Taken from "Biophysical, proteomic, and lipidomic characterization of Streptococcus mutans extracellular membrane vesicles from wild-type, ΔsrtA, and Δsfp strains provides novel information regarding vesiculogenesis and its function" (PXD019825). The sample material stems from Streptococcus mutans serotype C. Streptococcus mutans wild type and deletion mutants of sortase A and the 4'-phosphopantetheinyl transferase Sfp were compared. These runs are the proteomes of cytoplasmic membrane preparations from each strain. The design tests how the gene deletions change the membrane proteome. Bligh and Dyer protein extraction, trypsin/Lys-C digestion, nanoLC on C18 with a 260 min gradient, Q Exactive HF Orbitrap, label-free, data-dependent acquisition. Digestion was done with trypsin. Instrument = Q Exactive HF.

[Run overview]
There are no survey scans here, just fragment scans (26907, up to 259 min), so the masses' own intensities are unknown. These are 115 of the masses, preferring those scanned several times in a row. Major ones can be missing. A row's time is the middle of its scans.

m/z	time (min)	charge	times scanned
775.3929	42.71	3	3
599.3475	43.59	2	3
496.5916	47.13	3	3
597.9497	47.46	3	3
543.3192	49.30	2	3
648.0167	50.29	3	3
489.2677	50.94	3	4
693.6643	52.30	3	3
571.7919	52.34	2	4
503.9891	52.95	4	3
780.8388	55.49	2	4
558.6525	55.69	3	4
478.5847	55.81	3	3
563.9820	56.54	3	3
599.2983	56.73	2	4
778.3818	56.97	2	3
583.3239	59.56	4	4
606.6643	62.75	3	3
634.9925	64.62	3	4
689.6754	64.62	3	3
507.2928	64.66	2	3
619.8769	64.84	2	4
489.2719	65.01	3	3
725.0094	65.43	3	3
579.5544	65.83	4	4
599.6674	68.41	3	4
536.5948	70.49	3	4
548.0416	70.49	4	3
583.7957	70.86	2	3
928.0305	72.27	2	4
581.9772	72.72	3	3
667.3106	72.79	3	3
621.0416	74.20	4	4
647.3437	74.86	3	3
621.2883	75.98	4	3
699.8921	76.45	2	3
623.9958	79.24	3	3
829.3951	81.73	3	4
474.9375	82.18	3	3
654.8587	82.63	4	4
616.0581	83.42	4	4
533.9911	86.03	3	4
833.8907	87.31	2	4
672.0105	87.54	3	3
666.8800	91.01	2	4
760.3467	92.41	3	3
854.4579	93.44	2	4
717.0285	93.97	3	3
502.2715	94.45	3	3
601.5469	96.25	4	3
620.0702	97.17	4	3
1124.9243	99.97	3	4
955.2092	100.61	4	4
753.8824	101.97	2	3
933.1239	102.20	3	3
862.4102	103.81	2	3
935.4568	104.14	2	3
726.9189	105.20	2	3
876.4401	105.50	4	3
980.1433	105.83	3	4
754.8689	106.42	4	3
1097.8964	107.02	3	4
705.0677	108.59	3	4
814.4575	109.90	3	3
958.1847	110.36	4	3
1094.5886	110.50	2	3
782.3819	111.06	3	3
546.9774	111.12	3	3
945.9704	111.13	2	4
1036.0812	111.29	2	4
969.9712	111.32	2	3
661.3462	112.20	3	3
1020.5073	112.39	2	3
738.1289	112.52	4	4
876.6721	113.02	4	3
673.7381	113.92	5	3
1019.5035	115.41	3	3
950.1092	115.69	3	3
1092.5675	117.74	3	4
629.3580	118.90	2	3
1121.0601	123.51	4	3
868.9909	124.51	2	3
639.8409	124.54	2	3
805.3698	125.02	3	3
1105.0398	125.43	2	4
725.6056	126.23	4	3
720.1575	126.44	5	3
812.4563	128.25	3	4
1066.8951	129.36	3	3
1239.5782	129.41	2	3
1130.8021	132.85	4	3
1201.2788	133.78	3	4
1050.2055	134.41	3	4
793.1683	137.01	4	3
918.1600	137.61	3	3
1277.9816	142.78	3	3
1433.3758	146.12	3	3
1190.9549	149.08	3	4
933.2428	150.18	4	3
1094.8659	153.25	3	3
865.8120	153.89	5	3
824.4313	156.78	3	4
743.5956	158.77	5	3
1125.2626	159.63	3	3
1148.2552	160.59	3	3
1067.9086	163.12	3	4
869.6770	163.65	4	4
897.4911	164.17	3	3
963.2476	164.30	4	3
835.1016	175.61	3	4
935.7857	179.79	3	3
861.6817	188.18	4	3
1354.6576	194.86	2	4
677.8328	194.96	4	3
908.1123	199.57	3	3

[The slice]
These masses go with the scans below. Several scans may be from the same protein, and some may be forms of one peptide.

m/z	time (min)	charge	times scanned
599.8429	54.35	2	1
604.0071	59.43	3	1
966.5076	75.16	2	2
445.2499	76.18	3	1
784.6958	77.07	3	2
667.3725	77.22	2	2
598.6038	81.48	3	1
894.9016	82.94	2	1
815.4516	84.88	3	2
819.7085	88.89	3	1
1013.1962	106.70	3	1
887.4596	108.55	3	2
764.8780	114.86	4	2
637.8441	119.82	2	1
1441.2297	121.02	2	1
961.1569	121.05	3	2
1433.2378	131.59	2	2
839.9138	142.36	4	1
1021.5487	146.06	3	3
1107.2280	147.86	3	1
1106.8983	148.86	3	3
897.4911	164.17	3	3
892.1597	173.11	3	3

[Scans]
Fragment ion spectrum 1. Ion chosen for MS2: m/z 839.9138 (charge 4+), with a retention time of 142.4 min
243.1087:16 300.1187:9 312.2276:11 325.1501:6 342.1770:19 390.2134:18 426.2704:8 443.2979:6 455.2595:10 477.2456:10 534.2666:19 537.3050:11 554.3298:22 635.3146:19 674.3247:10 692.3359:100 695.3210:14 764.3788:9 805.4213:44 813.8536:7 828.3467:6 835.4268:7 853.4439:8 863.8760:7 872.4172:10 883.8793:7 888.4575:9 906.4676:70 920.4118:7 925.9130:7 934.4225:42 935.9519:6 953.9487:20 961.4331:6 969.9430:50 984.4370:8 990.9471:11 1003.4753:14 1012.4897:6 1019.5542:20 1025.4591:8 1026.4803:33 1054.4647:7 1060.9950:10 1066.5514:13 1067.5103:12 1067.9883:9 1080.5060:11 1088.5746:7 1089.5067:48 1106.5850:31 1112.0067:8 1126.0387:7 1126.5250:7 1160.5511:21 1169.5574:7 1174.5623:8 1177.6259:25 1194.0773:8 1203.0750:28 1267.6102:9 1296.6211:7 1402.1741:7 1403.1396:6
Interpretation: no reliable match

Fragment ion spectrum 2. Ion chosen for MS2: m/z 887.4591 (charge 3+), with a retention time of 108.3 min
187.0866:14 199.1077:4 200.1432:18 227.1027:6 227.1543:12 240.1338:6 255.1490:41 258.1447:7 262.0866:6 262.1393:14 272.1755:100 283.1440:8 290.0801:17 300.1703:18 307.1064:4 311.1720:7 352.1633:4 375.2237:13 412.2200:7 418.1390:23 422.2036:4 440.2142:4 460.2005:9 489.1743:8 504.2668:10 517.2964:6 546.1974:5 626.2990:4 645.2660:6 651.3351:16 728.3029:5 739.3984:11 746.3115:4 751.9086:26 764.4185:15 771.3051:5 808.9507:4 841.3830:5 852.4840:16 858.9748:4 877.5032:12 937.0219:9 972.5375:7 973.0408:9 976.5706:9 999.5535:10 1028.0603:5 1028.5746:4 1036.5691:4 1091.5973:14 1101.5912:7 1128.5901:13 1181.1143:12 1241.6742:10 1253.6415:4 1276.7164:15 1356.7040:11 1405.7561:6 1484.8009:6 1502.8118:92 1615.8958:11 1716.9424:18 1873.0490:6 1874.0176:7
Interpretation: WIC(+57.02)EQAGVTLPEGKDVLLFELDK 99%
Marked peaks:
187.0866 14 ?
199.1077 4 internal PE-CO
200.1432 18 ?
227.1027 6 internal PE
227.1543 12 ?
240.1338 6 internal GVT-H2O
255.1490 41 ?
258.1447 7 internal GVT
262.0866 6 internal C(+57.02)E-CO
262.1393 14 y2
272.1755 100 a2
283.1440 8 ?
290.0801 17 internal C(+57.02)E
300.1703 18 b2
307.1064 4 ?
311.1720 7 ?
352.1633 4 ?
375.2237 13 y3
412.2200 7 internal PEGK
418.1390 23 internal C(+57.02)EQ
422.2036 4 ?
440.2142 4 ?
460.2005 9 b3
489.1743 8 internal C(+57.02)EQA
504.2668 10 y4
517.2964 6 ?
546.1974 5 ?
626.2990 4 ?
645.2660 6 ?
651.3351 16 y5
728.3029 5 ?
739.3984 11 ?
746.3115 4 ?
751.9086 26 y13^2
764.4185 15 y6
771.3051 5 ?
808.9507 4 ?
841.3830 5 ?
852.4840 16 ?
858.9748 4 y15^2
877.5032 12 y7
937.0219 9 y17^2
972.5375 7 y18^2
973.0408 9 y18^2 isotope
976.5706 9 y8
999.5535 10 ?
1028.0603 5 y19-NH3^2
1028.5746 4 ?
1036.5691 4 y19^2
1091.5973 14 y9
1101.5912 7 ?
1128.5901 13 ?
1181.1143 12 y21^2
1241.6742 10 ?
1253.6415 4 ?
1276.7164 15 y11
1356.7040 11 ?
1405.7561 6 y12
1484.8009 6 y13-H2O
1502.8118 92 y13
1615.8958 11 y14
1716.9424 18 y15
1873.0490 6 ?
1874.0176 7 ?

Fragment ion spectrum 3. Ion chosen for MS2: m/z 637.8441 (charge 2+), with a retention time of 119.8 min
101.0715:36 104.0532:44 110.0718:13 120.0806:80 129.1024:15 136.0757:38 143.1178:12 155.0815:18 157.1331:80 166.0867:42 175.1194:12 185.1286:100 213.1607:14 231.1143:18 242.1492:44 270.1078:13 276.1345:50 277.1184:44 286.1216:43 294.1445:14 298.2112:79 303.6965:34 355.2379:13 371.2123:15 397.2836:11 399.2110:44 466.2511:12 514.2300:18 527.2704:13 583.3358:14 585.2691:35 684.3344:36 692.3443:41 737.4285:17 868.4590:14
Interpretation: AIIVADPGMLQF 99%
Marked peaks:
101.0715 36 immonium Q
104.0532 44 immonium M
110.0718 13 ?
120.0806 80 immonium F
129.1024 15 ?
136.0757 38 ?
143.1178 12 ?
155.0815 18 internal PG
157.1331 80 a2
166.0867 42 y1
175.1194 12 ?
185.1286 100 b2
213.1607 14 internal IV
231.1143 18 ?
242.1492 44 internal LQ
270.1078 13 internal DPG
276.1345 50 y2-H2O
277.1184 44 y2-NH3
286.1216 43 internal PGM
294.1445 14 y2
298.2112 79 b3
303.6965 34 ?
355.2379 13 ?
371.2123 15 ?
397.2836 11 b4
399.2110 44 ?
466.2511 12 ?
514.2300 18 ?
527.2704 13 ?
583.3358 14 ?
585.2691 35 ?
684.3344 36 ?
692.3443 41 y6
737.4285 17 b8
868.4590 14 b9

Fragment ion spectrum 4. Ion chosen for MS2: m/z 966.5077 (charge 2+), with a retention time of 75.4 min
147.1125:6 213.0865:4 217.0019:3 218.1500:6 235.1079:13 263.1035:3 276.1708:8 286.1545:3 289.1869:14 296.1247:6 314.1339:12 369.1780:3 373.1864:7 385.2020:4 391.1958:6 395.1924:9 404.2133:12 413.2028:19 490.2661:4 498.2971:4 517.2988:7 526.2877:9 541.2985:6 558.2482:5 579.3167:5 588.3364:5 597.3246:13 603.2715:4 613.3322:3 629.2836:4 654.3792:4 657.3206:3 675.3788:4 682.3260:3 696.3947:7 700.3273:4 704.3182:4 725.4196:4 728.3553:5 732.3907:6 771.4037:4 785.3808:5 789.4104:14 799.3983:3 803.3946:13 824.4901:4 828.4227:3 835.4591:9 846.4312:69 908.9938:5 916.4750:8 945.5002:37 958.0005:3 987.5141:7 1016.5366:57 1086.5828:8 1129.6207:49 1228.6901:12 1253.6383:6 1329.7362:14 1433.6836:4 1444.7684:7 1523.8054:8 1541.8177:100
Interpretation: DFKPDTVIAVGGGSALDAAK 99%
Marked peaks:
147.1125 6 y1
213.0865 4 internal PD
217.0019 3 ?
218.1500 6 y2
235.1079 13 a2
263.1035 3 b2
276.1708 8 internal FK
286.1545 3 ?
289.1869 14 y3
296.1247 6 internal PDT-H2O
314.1339 12 internal PDT
369.1780 3 ?
373.1864 7 b3-H2O
385.2020 4 ?
391.1958 6 b3
395.1924 9 ?
404.2133 12 y4
413.2028 19 internal PDTV
490.2661 4 ?
498.2971 4 ?
517.2988 7 y5
526.2877 9 internal PDTVI
541.2985 6 ?
558.2482 5 ?
579.3167 5 ?
588.3364 5 y6
597.3246 13 internal PDTVIA
603.2715 4 b5
613.3322 3 ?
629.2836 4 ?
654.3792 4 ?
657.3206 3 ?
675.3788 4 ?
682.3260 3 ?
696.3947 7 ?
700.3273 4 ?
704.3182 4 b6
725.4196 4 ?
728.3553 5 ?
732.3907 6 y8
771.4037 4 ?
785.3808 5 b7-H2O
789.4104 14 y9
799.3983 3 ?
803.3946 13 b7
824.4901 4 ?
828.4227 3 y10-H2O
835.4591 9 y18^2
846.4312 69 y10
908.9938 5 y19^2
916.4750 8 b8
945.5002 37 y11
958.0005 3 precursor-NH3^2
987.5141 7 b9
1016.5366 57 y12
1086.5828 8 b10
1129.6207 49 y13
1228.6901 12 y14
1253.6383 6 ?
1329.7362 14 y15
1433.6836 4 ?
1444.7684 7 y16
1523.8054 8 y17-H2O
1541.8177 100 y17

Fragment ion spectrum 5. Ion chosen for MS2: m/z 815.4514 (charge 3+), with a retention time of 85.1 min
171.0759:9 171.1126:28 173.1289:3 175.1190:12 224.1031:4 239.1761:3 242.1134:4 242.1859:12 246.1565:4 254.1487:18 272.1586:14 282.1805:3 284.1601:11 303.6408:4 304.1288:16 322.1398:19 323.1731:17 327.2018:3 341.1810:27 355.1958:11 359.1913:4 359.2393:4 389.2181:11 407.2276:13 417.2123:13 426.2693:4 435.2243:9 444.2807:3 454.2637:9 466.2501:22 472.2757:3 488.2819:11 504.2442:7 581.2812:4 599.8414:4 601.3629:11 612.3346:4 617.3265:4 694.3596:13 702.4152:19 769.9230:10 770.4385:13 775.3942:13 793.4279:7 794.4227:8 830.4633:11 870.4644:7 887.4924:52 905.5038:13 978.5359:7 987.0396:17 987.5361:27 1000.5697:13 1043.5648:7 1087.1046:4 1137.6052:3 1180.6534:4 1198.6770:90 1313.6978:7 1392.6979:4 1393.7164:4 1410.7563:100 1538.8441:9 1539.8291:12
Interpretation: VATSIYGTIKPDPTLGQTIEIAR 99%
Marked peaks:
171.0759 9 ?
171.1126 28 b2
173.1289 3 ?
175.1190 12 y1
224.1031 4 ?
239.1761 3 ?
242.1134 4 ?
242.1859 12 internal IK
246.1565 4 y2
254.1487 18 b3-H2O
272.1586 14 b3
282.1805 3 ?
284.1601 11 ?
303.6408 4 ?
304.1288 16 internal YGT-H2O
322.1398 19 internal YGT
323.1731 17 ?
327.2018 3 ?
341.1810 27 b4-H2O
355.1958 11 ?
359.1913 4 b4
359.2393 4 y3
389.2181 11 ?
407.2276 13 y7-NH3^2
417.2123 13 ?
426.2693 4 ?
435.2243 9 internal IYGT
444.2807 3 a5
454.2637 9 b5-H2O
466.2501 22 ?
472.2757 3 b5
488.2819 11 y4
504.2442 7 ?
581.2812 4 ?
599.8414 4 y11^2
601.3629 11 y5
612.3346 4 ?
617.3265 4 b6-H2O
694.3596 13 ?
702.4152 19 y6
769.9230 10 y14^2
770.4385 13 b15-H2O^2
775.3942 13 b8-H2O
793.4279 7 ?
794.4227 8 ?
830.4633 11 y7
870.4644 7 y8-NH3
887.4924 52 y8
905.5038 13 y17^2
978.5359 7 y18-NH3^2
987.0396 17 y18^2
987.5361 27 y18^2 isotope
1000.5697 13 y9
1043.5648 7 b20^2
1087.1046 4 y20^2
1137.6052 3 y21^2
1180.6534 4 y11-H2O
1198.6770 90 y11
1313.6978 7 y12
1392.6979 4 ?
1393.7164 4 y13-NH3
1410.7563 100 y13
1538.8441 9 y14
1539.8291 12 b15-H2O

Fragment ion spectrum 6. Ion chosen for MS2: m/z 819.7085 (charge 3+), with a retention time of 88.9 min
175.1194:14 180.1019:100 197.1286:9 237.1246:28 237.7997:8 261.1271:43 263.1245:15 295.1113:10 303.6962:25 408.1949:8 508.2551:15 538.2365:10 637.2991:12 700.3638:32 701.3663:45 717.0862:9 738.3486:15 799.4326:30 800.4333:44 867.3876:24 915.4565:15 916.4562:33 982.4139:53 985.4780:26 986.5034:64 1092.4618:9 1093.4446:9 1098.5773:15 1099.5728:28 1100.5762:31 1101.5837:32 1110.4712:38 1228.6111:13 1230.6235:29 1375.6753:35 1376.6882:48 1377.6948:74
Interpretation: TYYEKN(+0.98)AISYLQDETETMTR 80%; else TYYEKNAISYLQDETETMTR picked at isotope +1 10%
The extra dalton could be deamidation or an isotope peak.
Marked peaks, taking the likeliest candidate:
175.1194 14 y1
180.1019 100 ?
197.1286 9 ?
237.1246 28 a2
237.7997 8 ?
261.1271 43 ?
263.1245 15 ?
295.1113 10 ?
303.6962 25 ?
408.1949 8 ?
508.2551 15 y4
538.2365 10 ?
637.2991 12 y5
700.3638 32 ?
701.3663 45 ?
717.0862 9 ?
738.3486 15 y6
799.4326 30 ?
800.4333 44 ?
867.3876 24 y7
915.4565 15 ?
916.4562 33 ?
982.4139 53 y8
985.4780 26 ?
986.5034 64 ?
1092.4618 9 y9-H2O
1093.4446 9 y9-NH3
1098.5773 15 ?
1099.5728 28 ?
1100.5762 31 ?
1101.5837 32 ?
1110.4712 38 y9
1228.6111 13 ?
1230.6235 29 ?
1375.6753 35 ?
1376.6882 48 ?
1377.6948 74 ?

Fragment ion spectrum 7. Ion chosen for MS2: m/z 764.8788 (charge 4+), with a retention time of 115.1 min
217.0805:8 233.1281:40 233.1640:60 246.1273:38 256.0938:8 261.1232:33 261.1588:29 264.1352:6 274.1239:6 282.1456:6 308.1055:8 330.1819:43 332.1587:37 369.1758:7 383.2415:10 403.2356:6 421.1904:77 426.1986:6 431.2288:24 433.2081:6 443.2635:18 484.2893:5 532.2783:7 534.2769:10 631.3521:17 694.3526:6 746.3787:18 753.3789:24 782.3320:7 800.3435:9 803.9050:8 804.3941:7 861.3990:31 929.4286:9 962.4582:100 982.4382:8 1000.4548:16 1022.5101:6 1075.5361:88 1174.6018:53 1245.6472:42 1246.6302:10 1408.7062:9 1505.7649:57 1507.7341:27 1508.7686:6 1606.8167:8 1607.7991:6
Interpretation: LFC(+57.02)IPTTSGTGSEVTPYAVITDDFTHVK 99%
Marked peaks:
217.0805 8 internal SE
233.1281 40 internal PY-CO
233.1640 60 a2
246.1273 38 ?
256.0938 8 ?
261.1232 33 internal PY
261.1588 29 b2
264.1352 6 ?
274.1239 6 ?
282.1456 6 ?
308.1055 8 internal FC(+57.02)
330.1819 43 ?
332.1587 37 internal PYA
369.1758 7 ?
383.2415 10 y3
403.2356 6 ?
421.1904 77 b3
426.1986 6 ?
431.2288 24 internal PYAV
433.2081 6 internal TPYA
443.2635 18 ?
484.2893 5 y4
532.2783 7 ?
534.2769 10 b4
631.3521 17 y5
694.3526 6 ?
746.3787 18 y6
753.3789 24 y13^2
782.3320 7 ?
800.3435 9 ?
803.9050 8 y14^2
804.3941 7 ?
861.3990 31 y7
929.4286 9 ?
962.4582 100 y8
982.4382 8 ?
1000.4548 16 ?
1022.5101 6 ?
1075.5361 88 y9
1174.6018 53 y10
1245.6472 42 y11
1246.6302 10 ?
1408.7062 9 y12
1505.7649 57 y13
1507.7341 27 ?
1508.7686 6 ?
1606.8167 8 y14
1607.7991 6 ?

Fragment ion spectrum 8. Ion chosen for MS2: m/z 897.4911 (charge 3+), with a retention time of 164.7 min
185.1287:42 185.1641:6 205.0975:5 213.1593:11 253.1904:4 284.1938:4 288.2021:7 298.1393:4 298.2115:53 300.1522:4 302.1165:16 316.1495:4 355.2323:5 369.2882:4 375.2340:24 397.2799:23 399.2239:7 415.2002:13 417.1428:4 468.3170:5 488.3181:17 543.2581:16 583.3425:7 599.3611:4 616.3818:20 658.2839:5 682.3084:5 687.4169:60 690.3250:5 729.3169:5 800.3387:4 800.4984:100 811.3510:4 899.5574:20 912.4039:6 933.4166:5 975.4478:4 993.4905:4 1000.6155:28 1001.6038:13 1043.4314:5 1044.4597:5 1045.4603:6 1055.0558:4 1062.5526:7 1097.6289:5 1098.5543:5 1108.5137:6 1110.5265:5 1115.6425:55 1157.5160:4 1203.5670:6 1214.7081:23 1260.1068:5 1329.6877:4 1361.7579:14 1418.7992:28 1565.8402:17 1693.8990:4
Against scan 3, the neutral mass is about 1415.78 Da heavier. Shared peaks include that scan's b2, b3 and b4.
Interpretation: AIIVADPGM(+15.99)LQFGFVDTVLAQLSLR 98%
Marked peaks:
185.1287 42 b2
185.1641 6 internal IV-CO
205.0975 5 internal FG
213.1593 11 internal IV
253.1904 4 ?
284.1938 4 internal IVA
288.2021 7 y2
298.1393 4 internal VDT-H2O
298.2115 53 b3
300.1522 4 ?
302.1165 16 internal PGM(+15.99)
316.1495 4 internal VDT
355.2323 5 ?
369.2882 4 a4
375.2340 24 y3
397.2799 23 b4
399.2239 7 internal IVAD
415.2002 13 internal PGM(+15.99)L
417.1428 4 internal DPGM(+15.99)
468.3170 5 b5
488.3181 17 y4
543.2581 16 internal PGM(+15.99)LQ
583.3425 7 b6
599.3611 4 ?
616.3818 20 y5
658.2839 5 ?
682.3084 5 ?
687.4169 60 y6
690.3250 5 internal PGM(+15.99)LQF
729.3169 5 ?
800.3387 4 ?
800.4984 100 y7
811.3510 4 ?
899.5574 20 y8
912.4039 6 ?
933.4166 5 ?
975.4478 4 ?
993.4905 4 ?
1000.6155 28 y9
1001.6038 13 ?
1043.4314 5 ?
1044.4597 5 ?
1045.4603 6 ?
1055.0558 4 ?
1062.5526 7 ?
1097.6289 5 y10-H2O
1098.5543 5 ?
1108.5137 6 ?
1110.5265 5 ?
1115.6425 55 y10
1157.5160 4 ?
1203.5670 6 ?
1214.7081 23 y11
1260.1068 5 ?
1329.6877 4 b13
1361.7579 14 y12
1418.7992 28 y13
1565.8402 17 ?
1693.8990 4 y15

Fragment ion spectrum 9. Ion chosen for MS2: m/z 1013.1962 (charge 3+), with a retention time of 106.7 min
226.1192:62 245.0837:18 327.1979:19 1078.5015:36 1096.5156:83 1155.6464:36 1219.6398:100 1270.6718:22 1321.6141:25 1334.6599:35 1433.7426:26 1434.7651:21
Interpretation: YPLTDYELTPQVAIVDPEFVM(+15.99)TVPKR 60%
Marked peaks:
226.1192 62 ?
245.0837 18 ?
327.1979 19 ?
1078.5015 36 b9-H2O
1096.5156 83 b9
1155.6464 36 y10-CH4SO
1219.6398 100 y10
1270.6718 22 y11-CH4SO
1321.6141 25 b11
1334.6599 35 y11
1433.7426 26 y12
1434.7651 21 ?

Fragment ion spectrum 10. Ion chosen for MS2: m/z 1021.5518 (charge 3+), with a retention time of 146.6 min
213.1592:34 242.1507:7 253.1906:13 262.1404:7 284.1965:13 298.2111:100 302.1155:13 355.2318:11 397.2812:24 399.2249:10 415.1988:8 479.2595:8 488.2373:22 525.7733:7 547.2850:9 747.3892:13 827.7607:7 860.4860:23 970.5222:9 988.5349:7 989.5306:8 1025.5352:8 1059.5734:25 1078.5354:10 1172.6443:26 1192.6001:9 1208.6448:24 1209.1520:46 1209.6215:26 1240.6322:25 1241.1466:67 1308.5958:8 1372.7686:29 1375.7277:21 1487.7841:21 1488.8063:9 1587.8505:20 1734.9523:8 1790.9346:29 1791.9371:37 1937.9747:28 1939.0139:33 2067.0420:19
Relative to scan 8, the neutral mass is about 372.18 Da heavier. The peaks in common include scan 8's b3 and b4. Shifted by that mass: scan 8's y4 to 860.4860 (y7 here), y9 to 1372.7686 (y12 here).
Interpretation: AIIVADPGM(+15.99)LQFGFVDTVLAQLSLRDEK 90%
Marked peaks:
213.1592 34 ?
242.1507 7 ?
253.1906 13 ?
262.1404 7 ?
284.1965 13 internal IVA
298.2111 100 b3
302.1155 13 internal PGM(+15.99)
355.2318 11 ?
397.2812 24 b4
399.2249 10 ?
415.1988 8 internal PGM(+15.99)L
479.2595 8 ?
488.2373 22 ?
525.7733 7 ?
547.2850 9 y4
747.3892 13 y6
827.7607 7 ?
860.4860 23 y7
970.5222 9 y8-H2O
988.5349 7 y8
989.5306 8 y8 isotope
1025.5352 8 ?
1059.5734 25 y9
1078.5354 10 ?
1172.6443 26 y10
1192.6001 9 ?
1208.6448 24 y22-CH4SO^2
1209.1520 46 y22-CH4SO^2 isotope
1209.6215 26 ?
1240.6322 25 y22^2
1241.1466 67 ?
1308.5958 8 ?
1372.7686 29 y12
1375.7277 21 ?
1487.7841 21 y13
1488.8063 9 ?
1587.8505 20 ?
1734.9523 8 ?
1790.9346 29 y16
1791.9371 37 y16 isotope
1937.9747 28 ?
1939.0139 33 ?
2067.0420 19 ?

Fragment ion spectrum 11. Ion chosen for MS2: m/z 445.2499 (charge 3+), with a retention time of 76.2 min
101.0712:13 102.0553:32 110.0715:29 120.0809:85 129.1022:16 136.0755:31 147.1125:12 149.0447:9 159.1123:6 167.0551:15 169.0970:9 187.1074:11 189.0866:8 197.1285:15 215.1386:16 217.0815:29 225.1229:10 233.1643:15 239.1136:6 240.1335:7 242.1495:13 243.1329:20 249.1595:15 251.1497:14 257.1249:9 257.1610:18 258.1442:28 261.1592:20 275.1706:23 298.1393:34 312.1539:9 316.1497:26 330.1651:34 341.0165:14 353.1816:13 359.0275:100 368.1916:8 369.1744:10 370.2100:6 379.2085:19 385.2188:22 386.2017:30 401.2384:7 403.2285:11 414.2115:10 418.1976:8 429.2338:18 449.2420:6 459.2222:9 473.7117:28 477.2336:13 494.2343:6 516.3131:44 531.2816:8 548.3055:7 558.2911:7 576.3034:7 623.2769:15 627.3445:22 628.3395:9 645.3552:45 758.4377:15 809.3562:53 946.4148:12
Interpretation: VSELFLELQQK 99%
Marked peaks:
101.0712 13 immonium Q
102.0553 32 immonium E
110.0715 29 ?
120.0809 85 immonium F
129.1022 16 y1-H2O
136.0755 31 ?
147.1125 12 y1
149.0447 9 ?
159.1123 6 a2
167.0551 15 ?
169.0970 9 b2-H2O
187.1074 11 b2
189.0866 8 ?
197.1285 15 ?
215.1386 16 ?
217.0815 29 ?
225.1229 10 ?
233.1643 15 ?
239.1136 6 ?
240.1335 7 ?
242.1495 13 ?
243.1329 20 ?
249.1595 15 ?
251.1497 14 ?
257.1249 9 ?
257.1610 18 y2-H2O
258.1442 28 y2-NH3
261.1592 20 ?
275.1706 23 y2
298.1393 34 b3-H2O
312.1539 9 internal SEL-H2O
316.1497 26 b3
330.1651 34 internal SEL
341.0165 14 ?
353.1816 13 ?
359.0275 100 ?
368.1916 8 ?
369.1744 10 ?
370.2100 6 internal LQQ
379.2085 19 ?
385.2188 22 y3-H2O
386.2017 30 y3-NH3
401.2384 7 a4
403.2285 11 y3
414.2115 10 ?
418.1976 8 ?
429.2338 18 b4
449.2420 6 ?
459.2222 9 ?
473.7117 28 ?
477.2336 13 internal SELF
494.2343 6 ?
516.3131 44 y4
531.2816 8 ?
548.3055 7 a5
558.2911 7 b5-H2O
576.3034 7 b5
623.2769 15 ?
627.3445 22 y5-H2O
628.3395 9 ?
645.3552 45 y5
758.4377 15 y6
809.3562 53 ?
946.4148 12 ?
Likely interfering peptide: LYLHWEDFGR/3 at m/z 445.89, with y3 379.2085, y4 494.2343, y5 623.2769, y6 809.3562, y7 946.4148

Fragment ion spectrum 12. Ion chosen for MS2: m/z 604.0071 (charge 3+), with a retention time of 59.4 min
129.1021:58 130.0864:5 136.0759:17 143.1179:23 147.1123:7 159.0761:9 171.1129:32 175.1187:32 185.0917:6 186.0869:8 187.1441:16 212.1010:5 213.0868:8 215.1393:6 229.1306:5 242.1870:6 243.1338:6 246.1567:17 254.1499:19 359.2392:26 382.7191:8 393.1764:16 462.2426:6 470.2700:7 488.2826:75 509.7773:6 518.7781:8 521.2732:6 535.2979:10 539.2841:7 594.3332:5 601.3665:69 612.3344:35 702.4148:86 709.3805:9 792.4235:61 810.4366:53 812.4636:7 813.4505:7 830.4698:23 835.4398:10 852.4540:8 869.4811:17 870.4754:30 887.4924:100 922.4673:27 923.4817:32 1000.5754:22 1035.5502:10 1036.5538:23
Compared with scan 5, this peptide measures about 634.33 Da lighter. Recurring here: scan 5's y2, y3, y4, y5, y6, y7, y8 and y9.
Interpretation: GTIKPDPTLGQTIEIAR 99%
Marked peaks:
129.1021 58 ?
130.0864 5 ?
136.0759 17 ?
143.1179 23 internal LG-CO
147.1123 7 ?
159.0761 9 b2
171.1129 32 internal LG
175.1187 32 y1
185.0917 6 internal PD-CO
186.0869 8 internal GQ
187.1441 16 internal TI-CO
212.1010 5 ?
213.0868 8 internal PD
215.1393 6 internal TI
229.1306 5 y2-NH3
242.1870 6 internal IK
243.1338 6 internal IE
246.1567 17 y2
254.1499 19 b3-H2O
359.2392 26 y3
382.7191 8 ?
393.1764 16 ?
462.2426 6 ?
470.2700 7 y4-H2O
488.2826 75 y4
509.7773 6 ?
518.7781 8 ?
521.2732 6 ?
535.2979 10 ?
539.2841 7 ?
594.3332 5 ?
601.3665 69 y5
612.3344 35 b6
702.4148 86 y6
709.3805 9 b7
792.4235 61 b8-H2O
810.4366 53 b8
812.4636 7 y7-H2O
813.4505 7 y7-NH3
830.4698 23 y7
835.4398 10 ?
852.4540 8 ?
869.4811 17 y8-H2O
870.4754 30 ?
887.4924 100 y8
922.4673 27 ?
923.4817 32 ?
1000.5754 22 y9
1035.5502 10 ?
1036.5538 23 ?

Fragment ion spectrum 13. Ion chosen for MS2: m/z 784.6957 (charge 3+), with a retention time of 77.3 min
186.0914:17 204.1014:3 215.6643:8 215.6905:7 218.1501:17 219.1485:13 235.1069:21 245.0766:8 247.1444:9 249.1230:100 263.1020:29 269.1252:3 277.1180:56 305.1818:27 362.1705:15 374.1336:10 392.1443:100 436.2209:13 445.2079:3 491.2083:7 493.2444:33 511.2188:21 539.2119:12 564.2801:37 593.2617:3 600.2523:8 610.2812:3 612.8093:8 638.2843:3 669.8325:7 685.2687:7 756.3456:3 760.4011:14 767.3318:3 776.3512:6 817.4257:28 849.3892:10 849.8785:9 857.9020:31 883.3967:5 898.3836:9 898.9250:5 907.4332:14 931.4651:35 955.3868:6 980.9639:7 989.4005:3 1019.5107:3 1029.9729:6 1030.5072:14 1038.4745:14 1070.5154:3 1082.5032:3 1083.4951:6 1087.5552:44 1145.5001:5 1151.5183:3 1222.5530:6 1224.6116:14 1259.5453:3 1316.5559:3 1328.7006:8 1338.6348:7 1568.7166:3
Interpretation: FEDFVFNDNHGVNGPVAGMSAK 99%
Marked peaks:
186.0914 17 ?
204.1014 3 ?
215.6643 8 ?
215.6905 7 ?
218.1501 17 y2
219.1485 13 internal FV-CO
235.1069 21 internal DF-CO
245.0766 8 internal ED
247.1444 9 internal FV
249.1230 100 a2
263.1020 29 internal DF
269.1252 3 internal NGP
277.1180 56 b2
305.1818 27 y3
362.1705 15 internal DFV
374.1336 10 b3-H2O
392.1443 100 b3
436.2209 13 y4
445.2079 3 ?
491.2083 7 ?
493.2444 33 y5
511.2188 21 a4
539.2119 12 b4
564.2801 37 y6
593.2617 3 ?
600.2523 8 ?
610.2812 3 ?
612.8093 8 y13^2
638.2843 3 b5
669.8325 7 y14^2
685.2687 7 ?
756.3456 3 ?
760.4011 14 y8
767.3318 3 b6-H2O
776.3512 6 ?
817.4257 28 y9
849.3892 10 y17-NH3^2
849.8785 9 ?
857.9020 31 y17^2
883.3967 5 ?
898.3836 9 ?
898.9250 5 y18-NH3^2
907.4332 14 y18^2
931.4651 35 y10
955.3868 6 ?
980.9639 7 y19^2
989.4005 3 ?
1019.5107 3 ?
1029.9729 6 y20-NH3^2
1030.5072 14 ?
1038.4745 14 y20^2
1070.5154 3 ?
1082.5032 3 ?
1083.4951 6 ?
1087.5552 44 y12
1145.5001 5 ?
1151.5183 3 ?
1222.5530 6 ?
1224.6116 14 y13
1259.5453 3 ?
1316.5559 3 ?
1328.7006 8 ?
1338.6348 7 ?
1568.7166 3 ?

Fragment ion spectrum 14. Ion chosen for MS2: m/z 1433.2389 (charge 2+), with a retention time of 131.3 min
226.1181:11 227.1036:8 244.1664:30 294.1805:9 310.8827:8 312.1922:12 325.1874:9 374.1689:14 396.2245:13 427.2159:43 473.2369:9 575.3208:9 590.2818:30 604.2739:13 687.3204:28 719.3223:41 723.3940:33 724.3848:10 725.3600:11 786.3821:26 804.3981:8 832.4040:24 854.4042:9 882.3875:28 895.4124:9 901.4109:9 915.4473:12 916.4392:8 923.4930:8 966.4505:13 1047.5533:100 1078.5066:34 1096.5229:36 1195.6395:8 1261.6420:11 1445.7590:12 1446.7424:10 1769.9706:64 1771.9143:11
Interpretation: YPLTDYELTPQVAIVDPEFVMTVPK 90%
Marked peaks:
226.1181 11 internal PQ
227.1036 8 internal PE
244.1664 30 y2
294.1805 9 internal PLT-H2O
310.8827 8 ?
312.1922 12 internal PLT
325.1874 9 internal PQV
374.1689 14 internal PEF
396.2245 13 internal PQVA
427.2159 43 internal PLTD
473.2369 9 internal PEFV
575.3208 9 y5
590.2818 30 b5
604.2739 13 ?
687.3204 28 ?
719.3223 41 internal PLTDYE
723.3940 33 y13^2
724.3848 10 ?
725.3600 11 ?
786.3821 26 ?
804.3981 8 ?
832.4040 24 ?
854.4042 9 ?
882.3875 28 b7
895.4124 9 ?
901.4109 9 ?
915.4473 12 ?
916.4392 8 ?
923.4930 8 ?
966.4505 13 ?
1047.5533 100 y9
1078.5066 34 b9-H2O
1096.5229 36 b9
1195.6395 8 ?
1261.6420 11 y11
1445.7590 12 y13
1446.7424 10 ?
1769.9706 64 y16
1771.9143 11 ?

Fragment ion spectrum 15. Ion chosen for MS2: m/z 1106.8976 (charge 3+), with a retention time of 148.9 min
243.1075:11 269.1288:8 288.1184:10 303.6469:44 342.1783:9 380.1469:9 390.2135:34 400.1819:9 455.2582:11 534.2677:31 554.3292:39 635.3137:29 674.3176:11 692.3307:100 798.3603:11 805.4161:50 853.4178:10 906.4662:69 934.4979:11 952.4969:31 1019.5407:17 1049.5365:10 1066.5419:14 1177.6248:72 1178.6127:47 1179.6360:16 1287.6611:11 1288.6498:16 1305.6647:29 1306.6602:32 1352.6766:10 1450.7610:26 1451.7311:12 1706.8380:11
Interpretation: VLVNQPDSVGGIGDVYTDALQASLTLGTGSWGK 90%
Marked peaks:
243.1075 11 internal NQ
269.1288 8 ?
288.1184 10 internal TDA
303.6469 44 ?
342.1783 9 internal VNQ
380.1469 9 internal YTD
390.2135 34 y3
400.1819 9 ?
455.2582 11 internal LVNQ
534.2677 31 y5
554.3292 39 b5
635.3137 29 y6
674.3176 11 y7-H2O
692.3307 100 y7
798.3603 11 ?
805.4161 50 y8
853.4178 10 ?
906.4662 69 y9
934.4979 11 b9-H2O
952.4969 31 b9
1019.5407 17 y10
1049.5365 10 b11-NH3
1066.5419 14 b11
1177.6248 72 y12
1178.6127 47 ?
1179.6360 16 b12
1287.6611 11 y13-H2O
1288.6498 16 y13-NH3
1305.6647 29 y13
1306.6602 32 y13 isotope
1352.6766 10 ?
1450.7610 26 b15
1451.7311 12 ?
1706.8380 11 ?

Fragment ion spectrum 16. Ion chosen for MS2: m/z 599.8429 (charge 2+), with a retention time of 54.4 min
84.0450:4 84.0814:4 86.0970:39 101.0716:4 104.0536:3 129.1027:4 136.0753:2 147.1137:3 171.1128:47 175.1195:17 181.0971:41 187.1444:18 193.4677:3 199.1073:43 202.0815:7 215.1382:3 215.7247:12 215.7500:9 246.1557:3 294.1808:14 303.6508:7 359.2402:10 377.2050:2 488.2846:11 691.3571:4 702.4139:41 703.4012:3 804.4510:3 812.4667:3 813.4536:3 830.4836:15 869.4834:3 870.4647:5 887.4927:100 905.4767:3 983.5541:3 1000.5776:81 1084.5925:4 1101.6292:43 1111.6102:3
Compared with scan 12, the neutral mass is about 611.33 Da lighter. Shared peaks include scan 12's y1, y2, y3, y4, y6, y8 and y9. Moved by the same mass: that scan's b8 to 199.1073 (b2 here).
Interpretation: PTLGQTIEIAR 99%
Marked peaks:
84.0450 4 immonium E-H2O
84.0814 4 ?
86.0970 39 immonium L/I
101.0716 4 immonium Q
104.0536 3 ?
129.1027 4 ?
136.0753 2 ?
147.1137 3 ?
171.1128 47 a2
175.1195 17 y1
181.0971 41 b2-H2O
187.1444 18 internal TL-CO
193.4677 3 ?
199.1073 43 b2
202.0815 7 ?
215.1382 3 internal TL
215.7247 12 ?
215.7500 9 ?
246.1557 3 y2
294.1808 14 b3-H2O
303.6508 7 ?
359.2402 10 y3
377.2050 2 ?
488.2846 11 y4
691.3571 4 ?
702.4139 41 y6
703.4012 3 ?
804.4510 3 ?
812.4667 3 y7-H2O
813.4536 3 y7-NH3
830.4836 15 ?
869.4834 3 y8-H2O
870.4647 5 y8-NH3
887.4927 100 y8
905.4767 3 ?
983.5541 3 y9-NH3
1000.5776 81 y9
1084.5925 4 y10-NH3
1101.6292 43 y10
1111.6102 3 ?

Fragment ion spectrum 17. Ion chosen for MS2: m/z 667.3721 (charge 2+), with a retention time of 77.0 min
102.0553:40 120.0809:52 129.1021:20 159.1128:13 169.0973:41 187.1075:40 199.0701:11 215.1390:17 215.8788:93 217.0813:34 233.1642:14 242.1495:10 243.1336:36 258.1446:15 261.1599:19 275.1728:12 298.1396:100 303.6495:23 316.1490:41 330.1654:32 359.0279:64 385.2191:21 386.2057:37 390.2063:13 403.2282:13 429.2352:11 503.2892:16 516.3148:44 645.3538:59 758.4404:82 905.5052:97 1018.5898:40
The same neutral mass as scan 11, in a different charge state. Shared peaks include scan 11's b2, b3, b4, y2, y3, y4, y5 and y6.
Interpretation: VSELFLELQQK 99%
Marked peaks:
102.0553 40 immonium E
120.0809 52 immonium F
129.1021 20 y1-H2O
159.1128 13 a2
169.0973 41 b2-H2O
187.1075 40 b2
199.0701 11 internal SE-H2O
215.1390 17 internal EL-CO
215.8788 93 ?
217.0813 34 internal SE
233.1642 14 internal LF-CO
242.1495 10 internal LQ
243.1336 36 internal EL
258.1446 15 y2-NH3
261.1599 19 internal LF
275.1728 12 y2
298.1396 100 b3-H2O
303.6495 23 ?
316.1490 41 b3
330.1654 32 internal SEL
359.0279 64 ?
385.2191 21 y3-H2O
386.2057 37 y3-NH3
390.2063 13 ?
403.2282 13 y3
429.2352 11 b4
503.2892 16 internal ELFL
516.3148 44 y4
645.3538 59 y5
758.4404 82 y6
905.5052 97 y7
1018.5898 40 y8

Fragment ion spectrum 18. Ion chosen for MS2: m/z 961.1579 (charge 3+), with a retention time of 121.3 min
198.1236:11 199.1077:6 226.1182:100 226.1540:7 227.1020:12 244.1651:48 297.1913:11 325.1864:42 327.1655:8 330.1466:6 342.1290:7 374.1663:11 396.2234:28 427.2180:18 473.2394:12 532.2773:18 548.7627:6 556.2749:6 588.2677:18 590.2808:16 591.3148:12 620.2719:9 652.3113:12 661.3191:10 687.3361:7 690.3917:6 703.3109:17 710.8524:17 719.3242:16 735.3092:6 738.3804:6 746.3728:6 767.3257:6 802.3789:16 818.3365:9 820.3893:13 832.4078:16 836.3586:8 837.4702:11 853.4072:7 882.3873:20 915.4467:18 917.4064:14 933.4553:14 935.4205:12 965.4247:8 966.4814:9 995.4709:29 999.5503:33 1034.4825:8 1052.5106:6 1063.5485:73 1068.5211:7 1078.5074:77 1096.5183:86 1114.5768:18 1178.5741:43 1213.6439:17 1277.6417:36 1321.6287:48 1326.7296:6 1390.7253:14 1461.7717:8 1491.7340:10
Relative to scan 14, this peptide measures about 15.99 Da heavier. Shared peaks include scan 14's b5, b7, b9 and y2. Shifted by that mass: scan 14's y5 to 591.3148, y9 to 1063.5485, y11 to 1277.6417, y13 to 1461.7717.
Interpretation: YPLTDYELTPQVAIVDPEFVM(+15.99)TVPK 95%
Marked peaks:
198.1236 11 internal PQ-CO
199.1077 6 internal TP
226.1182 100 internal PQ
226.1540 7 y2-H2O
227.1020 12 internal PE
244.1651 48 y2
297.1913 11 ?
325.1864 42 internal PQV
327.1655 8 internal TPQ
330.1466 6 ?
342.1290 7 internal DPE
374.1663 11 ?
396.2234 28 internal PQVA
427.2180 18 internal PLTD
473.2394 12 internal PEFV
532.2773 18 y9^2
548.7627 6 ?
556.2749 6 ?
588.2677 18 ?
590.2808 16 b5
591.3148 12 y5
620.2719 9 internal PEFVM(+15.99)
652.3113 12 ?
661.3191 10 ?
687.3361 7 ?
690.3917 6 ?
703.3109 17 ?
710.8524 17 ?
719.3242 16 internal PLTDYE
735.3092 6 ?
738.3804 6 ?
746.3728 6 ?
767.3257 6 ?
802.3789 16 ?
818.3365 9 ?
820.3893 13 ?
832.4078 16 ?
836.3586 8 ?
837.4702 11 ?
853.4072 7 ?
882.3873 20 b7
915.4467 18 ?
917.4064 14 ?
933.4553 14 ?
935.4205 12 ?
965.4247 8 ?
966.4814 9 ?
995.4709 29 b8
999.5503 33 y9-CH4SO
1034.4825 8 ?
1052.5106 6 ?
1063.5485 73 y9
1068.5211 7 a9
1078.5074 77 b9-H2O
1096.5183 86 b9
1114.5768 18 y10-CH4SO
1178.5741 43 y10
1213.6439 17 y11-CH4SO
1277.6417 36 y11
1321.6287 48 b11
1326.7296 6 y12-CH4SO
1390.7253 14 y12
1461.7717 8 y13
1491.7340 10 b13

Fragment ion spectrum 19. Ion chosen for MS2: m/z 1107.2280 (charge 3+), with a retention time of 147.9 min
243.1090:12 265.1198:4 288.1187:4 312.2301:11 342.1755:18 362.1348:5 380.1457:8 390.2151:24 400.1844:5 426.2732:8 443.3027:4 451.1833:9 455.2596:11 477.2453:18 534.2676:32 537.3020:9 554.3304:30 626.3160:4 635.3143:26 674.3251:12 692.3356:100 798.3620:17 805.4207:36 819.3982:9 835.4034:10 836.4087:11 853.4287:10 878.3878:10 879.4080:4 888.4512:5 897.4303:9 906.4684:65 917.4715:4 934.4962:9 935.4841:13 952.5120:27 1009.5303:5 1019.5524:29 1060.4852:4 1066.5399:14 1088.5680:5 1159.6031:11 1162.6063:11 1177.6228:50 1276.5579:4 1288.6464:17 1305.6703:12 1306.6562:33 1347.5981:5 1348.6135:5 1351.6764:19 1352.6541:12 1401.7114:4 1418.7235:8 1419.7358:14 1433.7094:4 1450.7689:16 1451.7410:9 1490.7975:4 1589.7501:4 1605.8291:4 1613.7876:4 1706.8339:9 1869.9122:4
Against scan 15, the neutral mass is about 0.99 Da heavier. The peaks in common include scan 15's y3, y5, y6, y7, y8, y9, y10 and y12. Shifted by that mass: that scan's y13 to 1306.6562.
Interpretation: VLVNQPDSVGGIGDVYTDALQ(+0.98)ASLTLGTGSWGK 95%
Marked peaks:
243.1090 12 internal NQ
265.1198 4 internal YT
288.1187 4 internal TDA
312.2301 11 b3
342.1755 18 internal VNQ
362.1348 5 internal YTD-H2O
380.1457 8 internal YTD
390.2151 24 y3
400.1844 5 ?
426.2732 8 b4
443.3027 4 ?
451.1833 9 internal YTDA
455.2596 11 internal LVNQ
477.2453 18 y4
534.2676 32 y5
537.3020 9 b5-NH3
554.3304 30 b5
626.3160 4 ?
635.3143 26 y6
674.3251 12 y7-H2O
692.3356 100 y7
798.3620 17 ?
805.4207 36 y8
819.3982 9 ?
835.4034 10 ?
836.4087 11 b8-NH3
853.4287 10 b8
878.3878 10 ?
879.4080 4 ?
888.4512 5 y9-H2O
897.4303 9 ?
906.4684 65 y9
917.4715 4 ?
934.4962 9 b9-H2O
935.4841 13 b9-NH3
952.5120 27 b9
1009.5303 5 b10
1019.5524 29 y10
1060.4852 4 ?
1066.5399 14 b11
1088.5680 5 y11-H2O
1159.6031 11 y12-H2O
1162.6063 11 b12-NH3
1177.6228 50 y12
1276.5579 4 ?
1288.6464 17 y13-H2O
1305.6703 12 ?
1306.6562 33 y13
1347.5981 5 ?
1348.6135 5 ?
1351.6764 19 b14
1352.6541 12 ?
1401.7114 4 y14-H2O
1418.7235 8 ?
1419.7358 14 y14
1433.7094 4 b15-NH3
1450.7689 16 b15
1451.7410 9 ?
1490.7975 4 y15
1589.7501 4 ?
1605.8291 4 y16
1613.7876 4 b16
1706.8339 9 y17
1869.9122 4 y18

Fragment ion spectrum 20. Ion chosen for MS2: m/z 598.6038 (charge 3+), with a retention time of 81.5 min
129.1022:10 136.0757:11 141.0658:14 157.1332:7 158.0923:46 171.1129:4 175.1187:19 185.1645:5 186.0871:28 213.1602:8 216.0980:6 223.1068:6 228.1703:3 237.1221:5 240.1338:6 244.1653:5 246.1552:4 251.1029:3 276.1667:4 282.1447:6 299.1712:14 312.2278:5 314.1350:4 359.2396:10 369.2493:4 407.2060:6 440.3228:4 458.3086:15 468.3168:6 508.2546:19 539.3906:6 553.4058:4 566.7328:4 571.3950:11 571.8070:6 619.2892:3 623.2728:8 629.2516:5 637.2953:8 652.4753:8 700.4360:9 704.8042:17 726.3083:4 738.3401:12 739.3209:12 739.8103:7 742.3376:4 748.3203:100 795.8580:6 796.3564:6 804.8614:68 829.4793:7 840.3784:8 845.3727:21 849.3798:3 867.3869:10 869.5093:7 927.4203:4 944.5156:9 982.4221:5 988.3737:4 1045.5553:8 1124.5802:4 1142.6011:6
Interpretation: NAISYLQDETETMTR with a sodium ion in place of a proton (+21.982 Da) (unlocalised) 90%
Marked peaks:
129.1022 10 ?
136.0757 11 immonium Y
141.0658 14 ?
157.1332 7 ?
158.0923 46 a2
171.1129 4 ?
175.1187 19 y1
185.1645 5 ?
186.0871 28 b2
213.1602 8 ?
216.0980 6 ?
223.1068 6 internal SY-CO
228.1703 3 ?
237.1221 5 ?
240.1338 6 ?
244.1653 5 ?
246.1552 4 ?
251.1029 3 internal SY
276.1667 4 y2
282.1447 6 b3-NH3
299.1712 14 b3
312.2278 5 ?
314.1350 4 ?
359.2396 10 ?
369.2493 4 ?
407.2060 6 y3
440.3228 4 ?
458.3086 15 ?
468.3168 6 ?
508.2546 19 y4
539.3906 6 ?
553.4058 4 ?
566.7328 4 y9^2
571.3950 11 ?
571.8070 6 ?
619.2892 3 y5-H2O
623.2728 8 y10^2
629.2516 5 ?
637.2953 8 y5
652.4753 8 ?
700.4360 9 ?
704.8042 17 y11^2
726.3083 4 ?
738.3401 12 y6
739.3209 12 y12-H2O^2
739.8103 7 y12-NH3^2
742.3376 4 ?
748.3203 100 y12^2
795.8580 6 y13-H2O^2
796.3564 6 y13-NH3^2
804.8614 68 y13^2
829.4793 7 ?
840.3784 8 y14^2
845.3727 21 ?
849.3798 3 y7-H2O
867.3869 10 y7
869.5093 7 ?
927.4203 4 b8
944.5156 9 ?
982.4221 5 ?
988.3737 4 ?
1045.5553 8 ?
1124.5802 4 ?
1142.6011 6 ?

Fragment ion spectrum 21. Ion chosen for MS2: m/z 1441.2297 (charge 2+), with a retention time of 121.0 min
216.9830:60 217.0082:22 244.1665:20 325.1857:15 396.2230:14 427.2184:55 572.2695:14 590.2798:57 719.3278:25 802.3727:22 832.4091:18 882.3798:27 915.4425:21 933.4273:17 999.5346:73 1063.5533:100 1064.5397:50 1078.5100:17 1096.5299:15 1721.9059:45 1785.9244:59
Same neutral mass as scan 18, at another charge and at about the same time. Recurring here: scan 18's b5, b7, b9, y2 and y9.
Interpretation: YPLTDYELTPQVAIVDPEFVM(+15.99)TVPK 60%
Marked peaks:
216.9830 60 ?
217.0082 22 ?
244.1665 20 y2
325.1857 15 internal PQV
396.2230 14 internal PQVA
427.2184 55 internal PLTD
572.2695 14 b5-H2O
590.2798 57 b5
719.3278 25 internal PLTDYE
802.3727 22 ?
832.4091 18 ?
882.3798 27 b7
915.4425 21 ?
933.4273 17 ?
999.5346 73 ?
1063.5533 100 y9
1064.5397 50 ?
1078.5100 17 b9-H2O
1096.5299 15 b9
1721.9059 45 ?
1785.9244 59 y16

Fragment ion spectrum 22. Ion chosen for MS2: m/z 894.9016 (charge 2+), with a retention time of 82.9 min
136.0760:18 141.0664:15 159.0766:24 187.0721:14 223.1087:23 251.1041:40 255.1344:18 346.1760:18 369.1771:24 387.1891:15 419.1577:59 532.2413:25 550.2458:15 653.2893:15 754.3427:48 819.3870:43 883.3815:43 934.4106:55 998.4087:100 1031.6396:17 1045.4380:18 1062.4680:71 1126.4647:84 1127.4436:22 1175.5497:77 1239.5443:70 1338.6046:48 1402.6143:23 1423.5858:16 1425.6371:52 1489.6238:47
Interpretation: N(+0.98)AISYLQDETETM(+15.99)TR 98%
Marked peaks:
136.0760 18 immonium Y
141.0664 15 ?
159.0766 24 a2
187.0721 14 b2
223.1087 23 internal SY-CO
251.1041 40 internal SY
255.1344 18 ?
346.1760 18 ?
369.1771 24 b4-H2O
387.1891 15 b4
419.1577 59 ?
532.2413 25 b5-H2O
550.2458 15 b5
653.2893 15 y5
754.3427 48 y6
819.3870 43 y7-CH4SO
883.3815 43 y7
934.4106 55 y8-CH4SO
998.4087 100 y8
1031.6396 17 ?
1045.4380 18 ?
1062.4680 71 y9-CH4SO
1126.4647 84 y9
1127.4436 22 ?
1175.5497 77 y10-CH4SO
1239.5443 70 y10
1338.6046 48 ?
1402.6143 23 y11
1423.5858 16 ?
1425.6371 52 ?
1489.6238 47 y12

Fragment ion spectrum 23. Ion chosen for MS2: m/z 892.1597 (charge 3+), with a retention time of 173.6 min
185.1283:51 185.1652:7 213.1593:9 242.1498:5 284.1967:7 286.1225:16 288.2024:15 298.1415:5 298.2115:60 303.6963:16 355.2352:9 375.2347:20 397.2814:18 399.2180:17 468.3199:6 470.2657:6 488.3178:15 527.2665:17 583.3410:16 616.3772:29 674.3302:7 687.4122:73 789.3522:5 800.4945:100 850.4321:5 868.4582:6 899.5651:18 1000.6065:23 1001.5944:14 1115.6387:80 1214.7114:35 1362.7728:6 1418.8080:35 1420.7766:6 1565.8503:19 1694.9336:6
Against scan 8, this peptide measures about 15.99 Da lighter. Shared peaks include scan 8's y5, y6, y7, y8, y9, y10, y11 and y13.
Interpretation: AIIVADPGMLQFGFVDTVLAQLSLR 99%
Marked peaks:
185.1283 51 b2
185.1652 7 internal IV-CO
213.1593 9 internal IV
242.1498 5 internal LQ
284.1967 7 internal IVA
286.1225 16 internal PGM
288.2024 15 y2
298.1415 5 ?
298.2115 60 b3
303.6963 16 ?
355.2352 9 ?
375.2347 20 y3
397.2814 18 b4
399.2180 17 ?
468.3199 6 b5
470.2657 6 ?
488.3178 15 y4
527.2665 17 internal PGMLQ
583.3410 16 b6
616.3772 29 y5
674.3302 7 internal PGMLQF
687.4122 73 y6
789.3522 5 ?
800.4945 100 y7
850.4321 5 ?
868.4582 6 b9
899.5651 18 y8
1000.6065 23 y9
1001.5944 14 ?
1115.6387 80 y10
1214.7114 35 y11
1362.7728 6 ?
1418.8080 35 y13
1420.7766 6 ?
1565.8503 19 y14
1694.9336 6 ?

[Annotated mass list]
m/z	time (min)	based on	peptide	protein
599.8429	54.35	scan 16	PTLGQTIEIAR	adhE
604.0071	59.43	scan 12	GTIKPDPTLGQTIEIAR	adhE
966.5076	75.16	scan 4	DFKPDTVIAVGGGSALDAAK	adhE
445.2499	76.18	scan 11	VSELFLELQQK	adhE
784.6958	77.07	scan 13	FEDFVFNDNHGVNGPVAGMSAK	adhE
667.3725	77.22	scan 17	VSELFLELQQK	adhE
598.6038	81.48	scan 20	NAISYLQDETETMTR + a sodium ion in place of a proton (+21.982 Da) (site open)	adhE
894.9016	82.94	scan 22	N(+0.98)AISYLQDETETM(+15.99)TR	adhE
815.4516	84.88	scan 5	VATSIYGTIKPDPTLGQTIEIAR	adhE
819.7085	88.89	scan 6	TYYEKN(+0.98)AISYLQDETETMTR (uncertain)	adhE
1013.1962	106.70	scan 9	YPLTDYELTPQVAIVDPEFVM(+15.99)TVPKR (uncertain)	adhE, if the peptide is right
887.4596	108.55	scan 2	WIC(+57.02)EQAGVTLPEGKDVLLFELDK	adhE
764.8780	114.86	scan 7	LFC(+57.02)IPTTSGTGSEVTPYAVITDDFTHVK	adhE
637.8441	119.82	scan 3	AIIVADPGMLQF	adhE
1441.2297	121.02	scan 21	YPLTDYELTPQVAIVDPEFVM(+15.99)TVPK (uncertain)	adhE, if the peptide is right
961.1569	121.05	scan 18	YPLTDYELTPQVAIVDPEFVM(+15.99)TVPK	adhE
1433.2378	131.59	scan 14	YPLTDYELTPQVAIVDPEFVMTVPK	adhE
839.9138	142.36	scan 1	unassigned	-
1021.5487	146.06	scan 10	AIIVADPGM(+15.99)LQFGFVDTVLAQLSLRDEK	adhE
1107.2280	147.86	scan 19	VLVNQPDSVGGIGDVYTDALQ(+0.98)ASLTLGTGSWGK	adhE
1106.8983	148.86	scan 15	VLVNQPDSVGGIGDVYTDALQASLTLGTGSWGK	adhE
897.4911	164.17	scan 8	AIIVADPGM(+15.99)LQFGFVDTVLAQLSLR	adhE
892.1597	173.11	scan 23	AIIVADPGMLQFGFVDTVLAQLSLR	adhE

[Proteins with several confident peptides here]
- Scans 2, 3, 4, 5, 6, 7, 8, 10, 11, 12, 13, 14, 15, 16, 17, 18, 19, 20, 22 and 23: 15 peptides of Aldehyde-alcohol dehydrogenase (adhE, A0AAX1K2M4). These scans cover residues 293-337, 405-437, 471-541, 545-564, 587-597 and 616-668 of its 889 residues. Scans 9 and 21 may belong here too.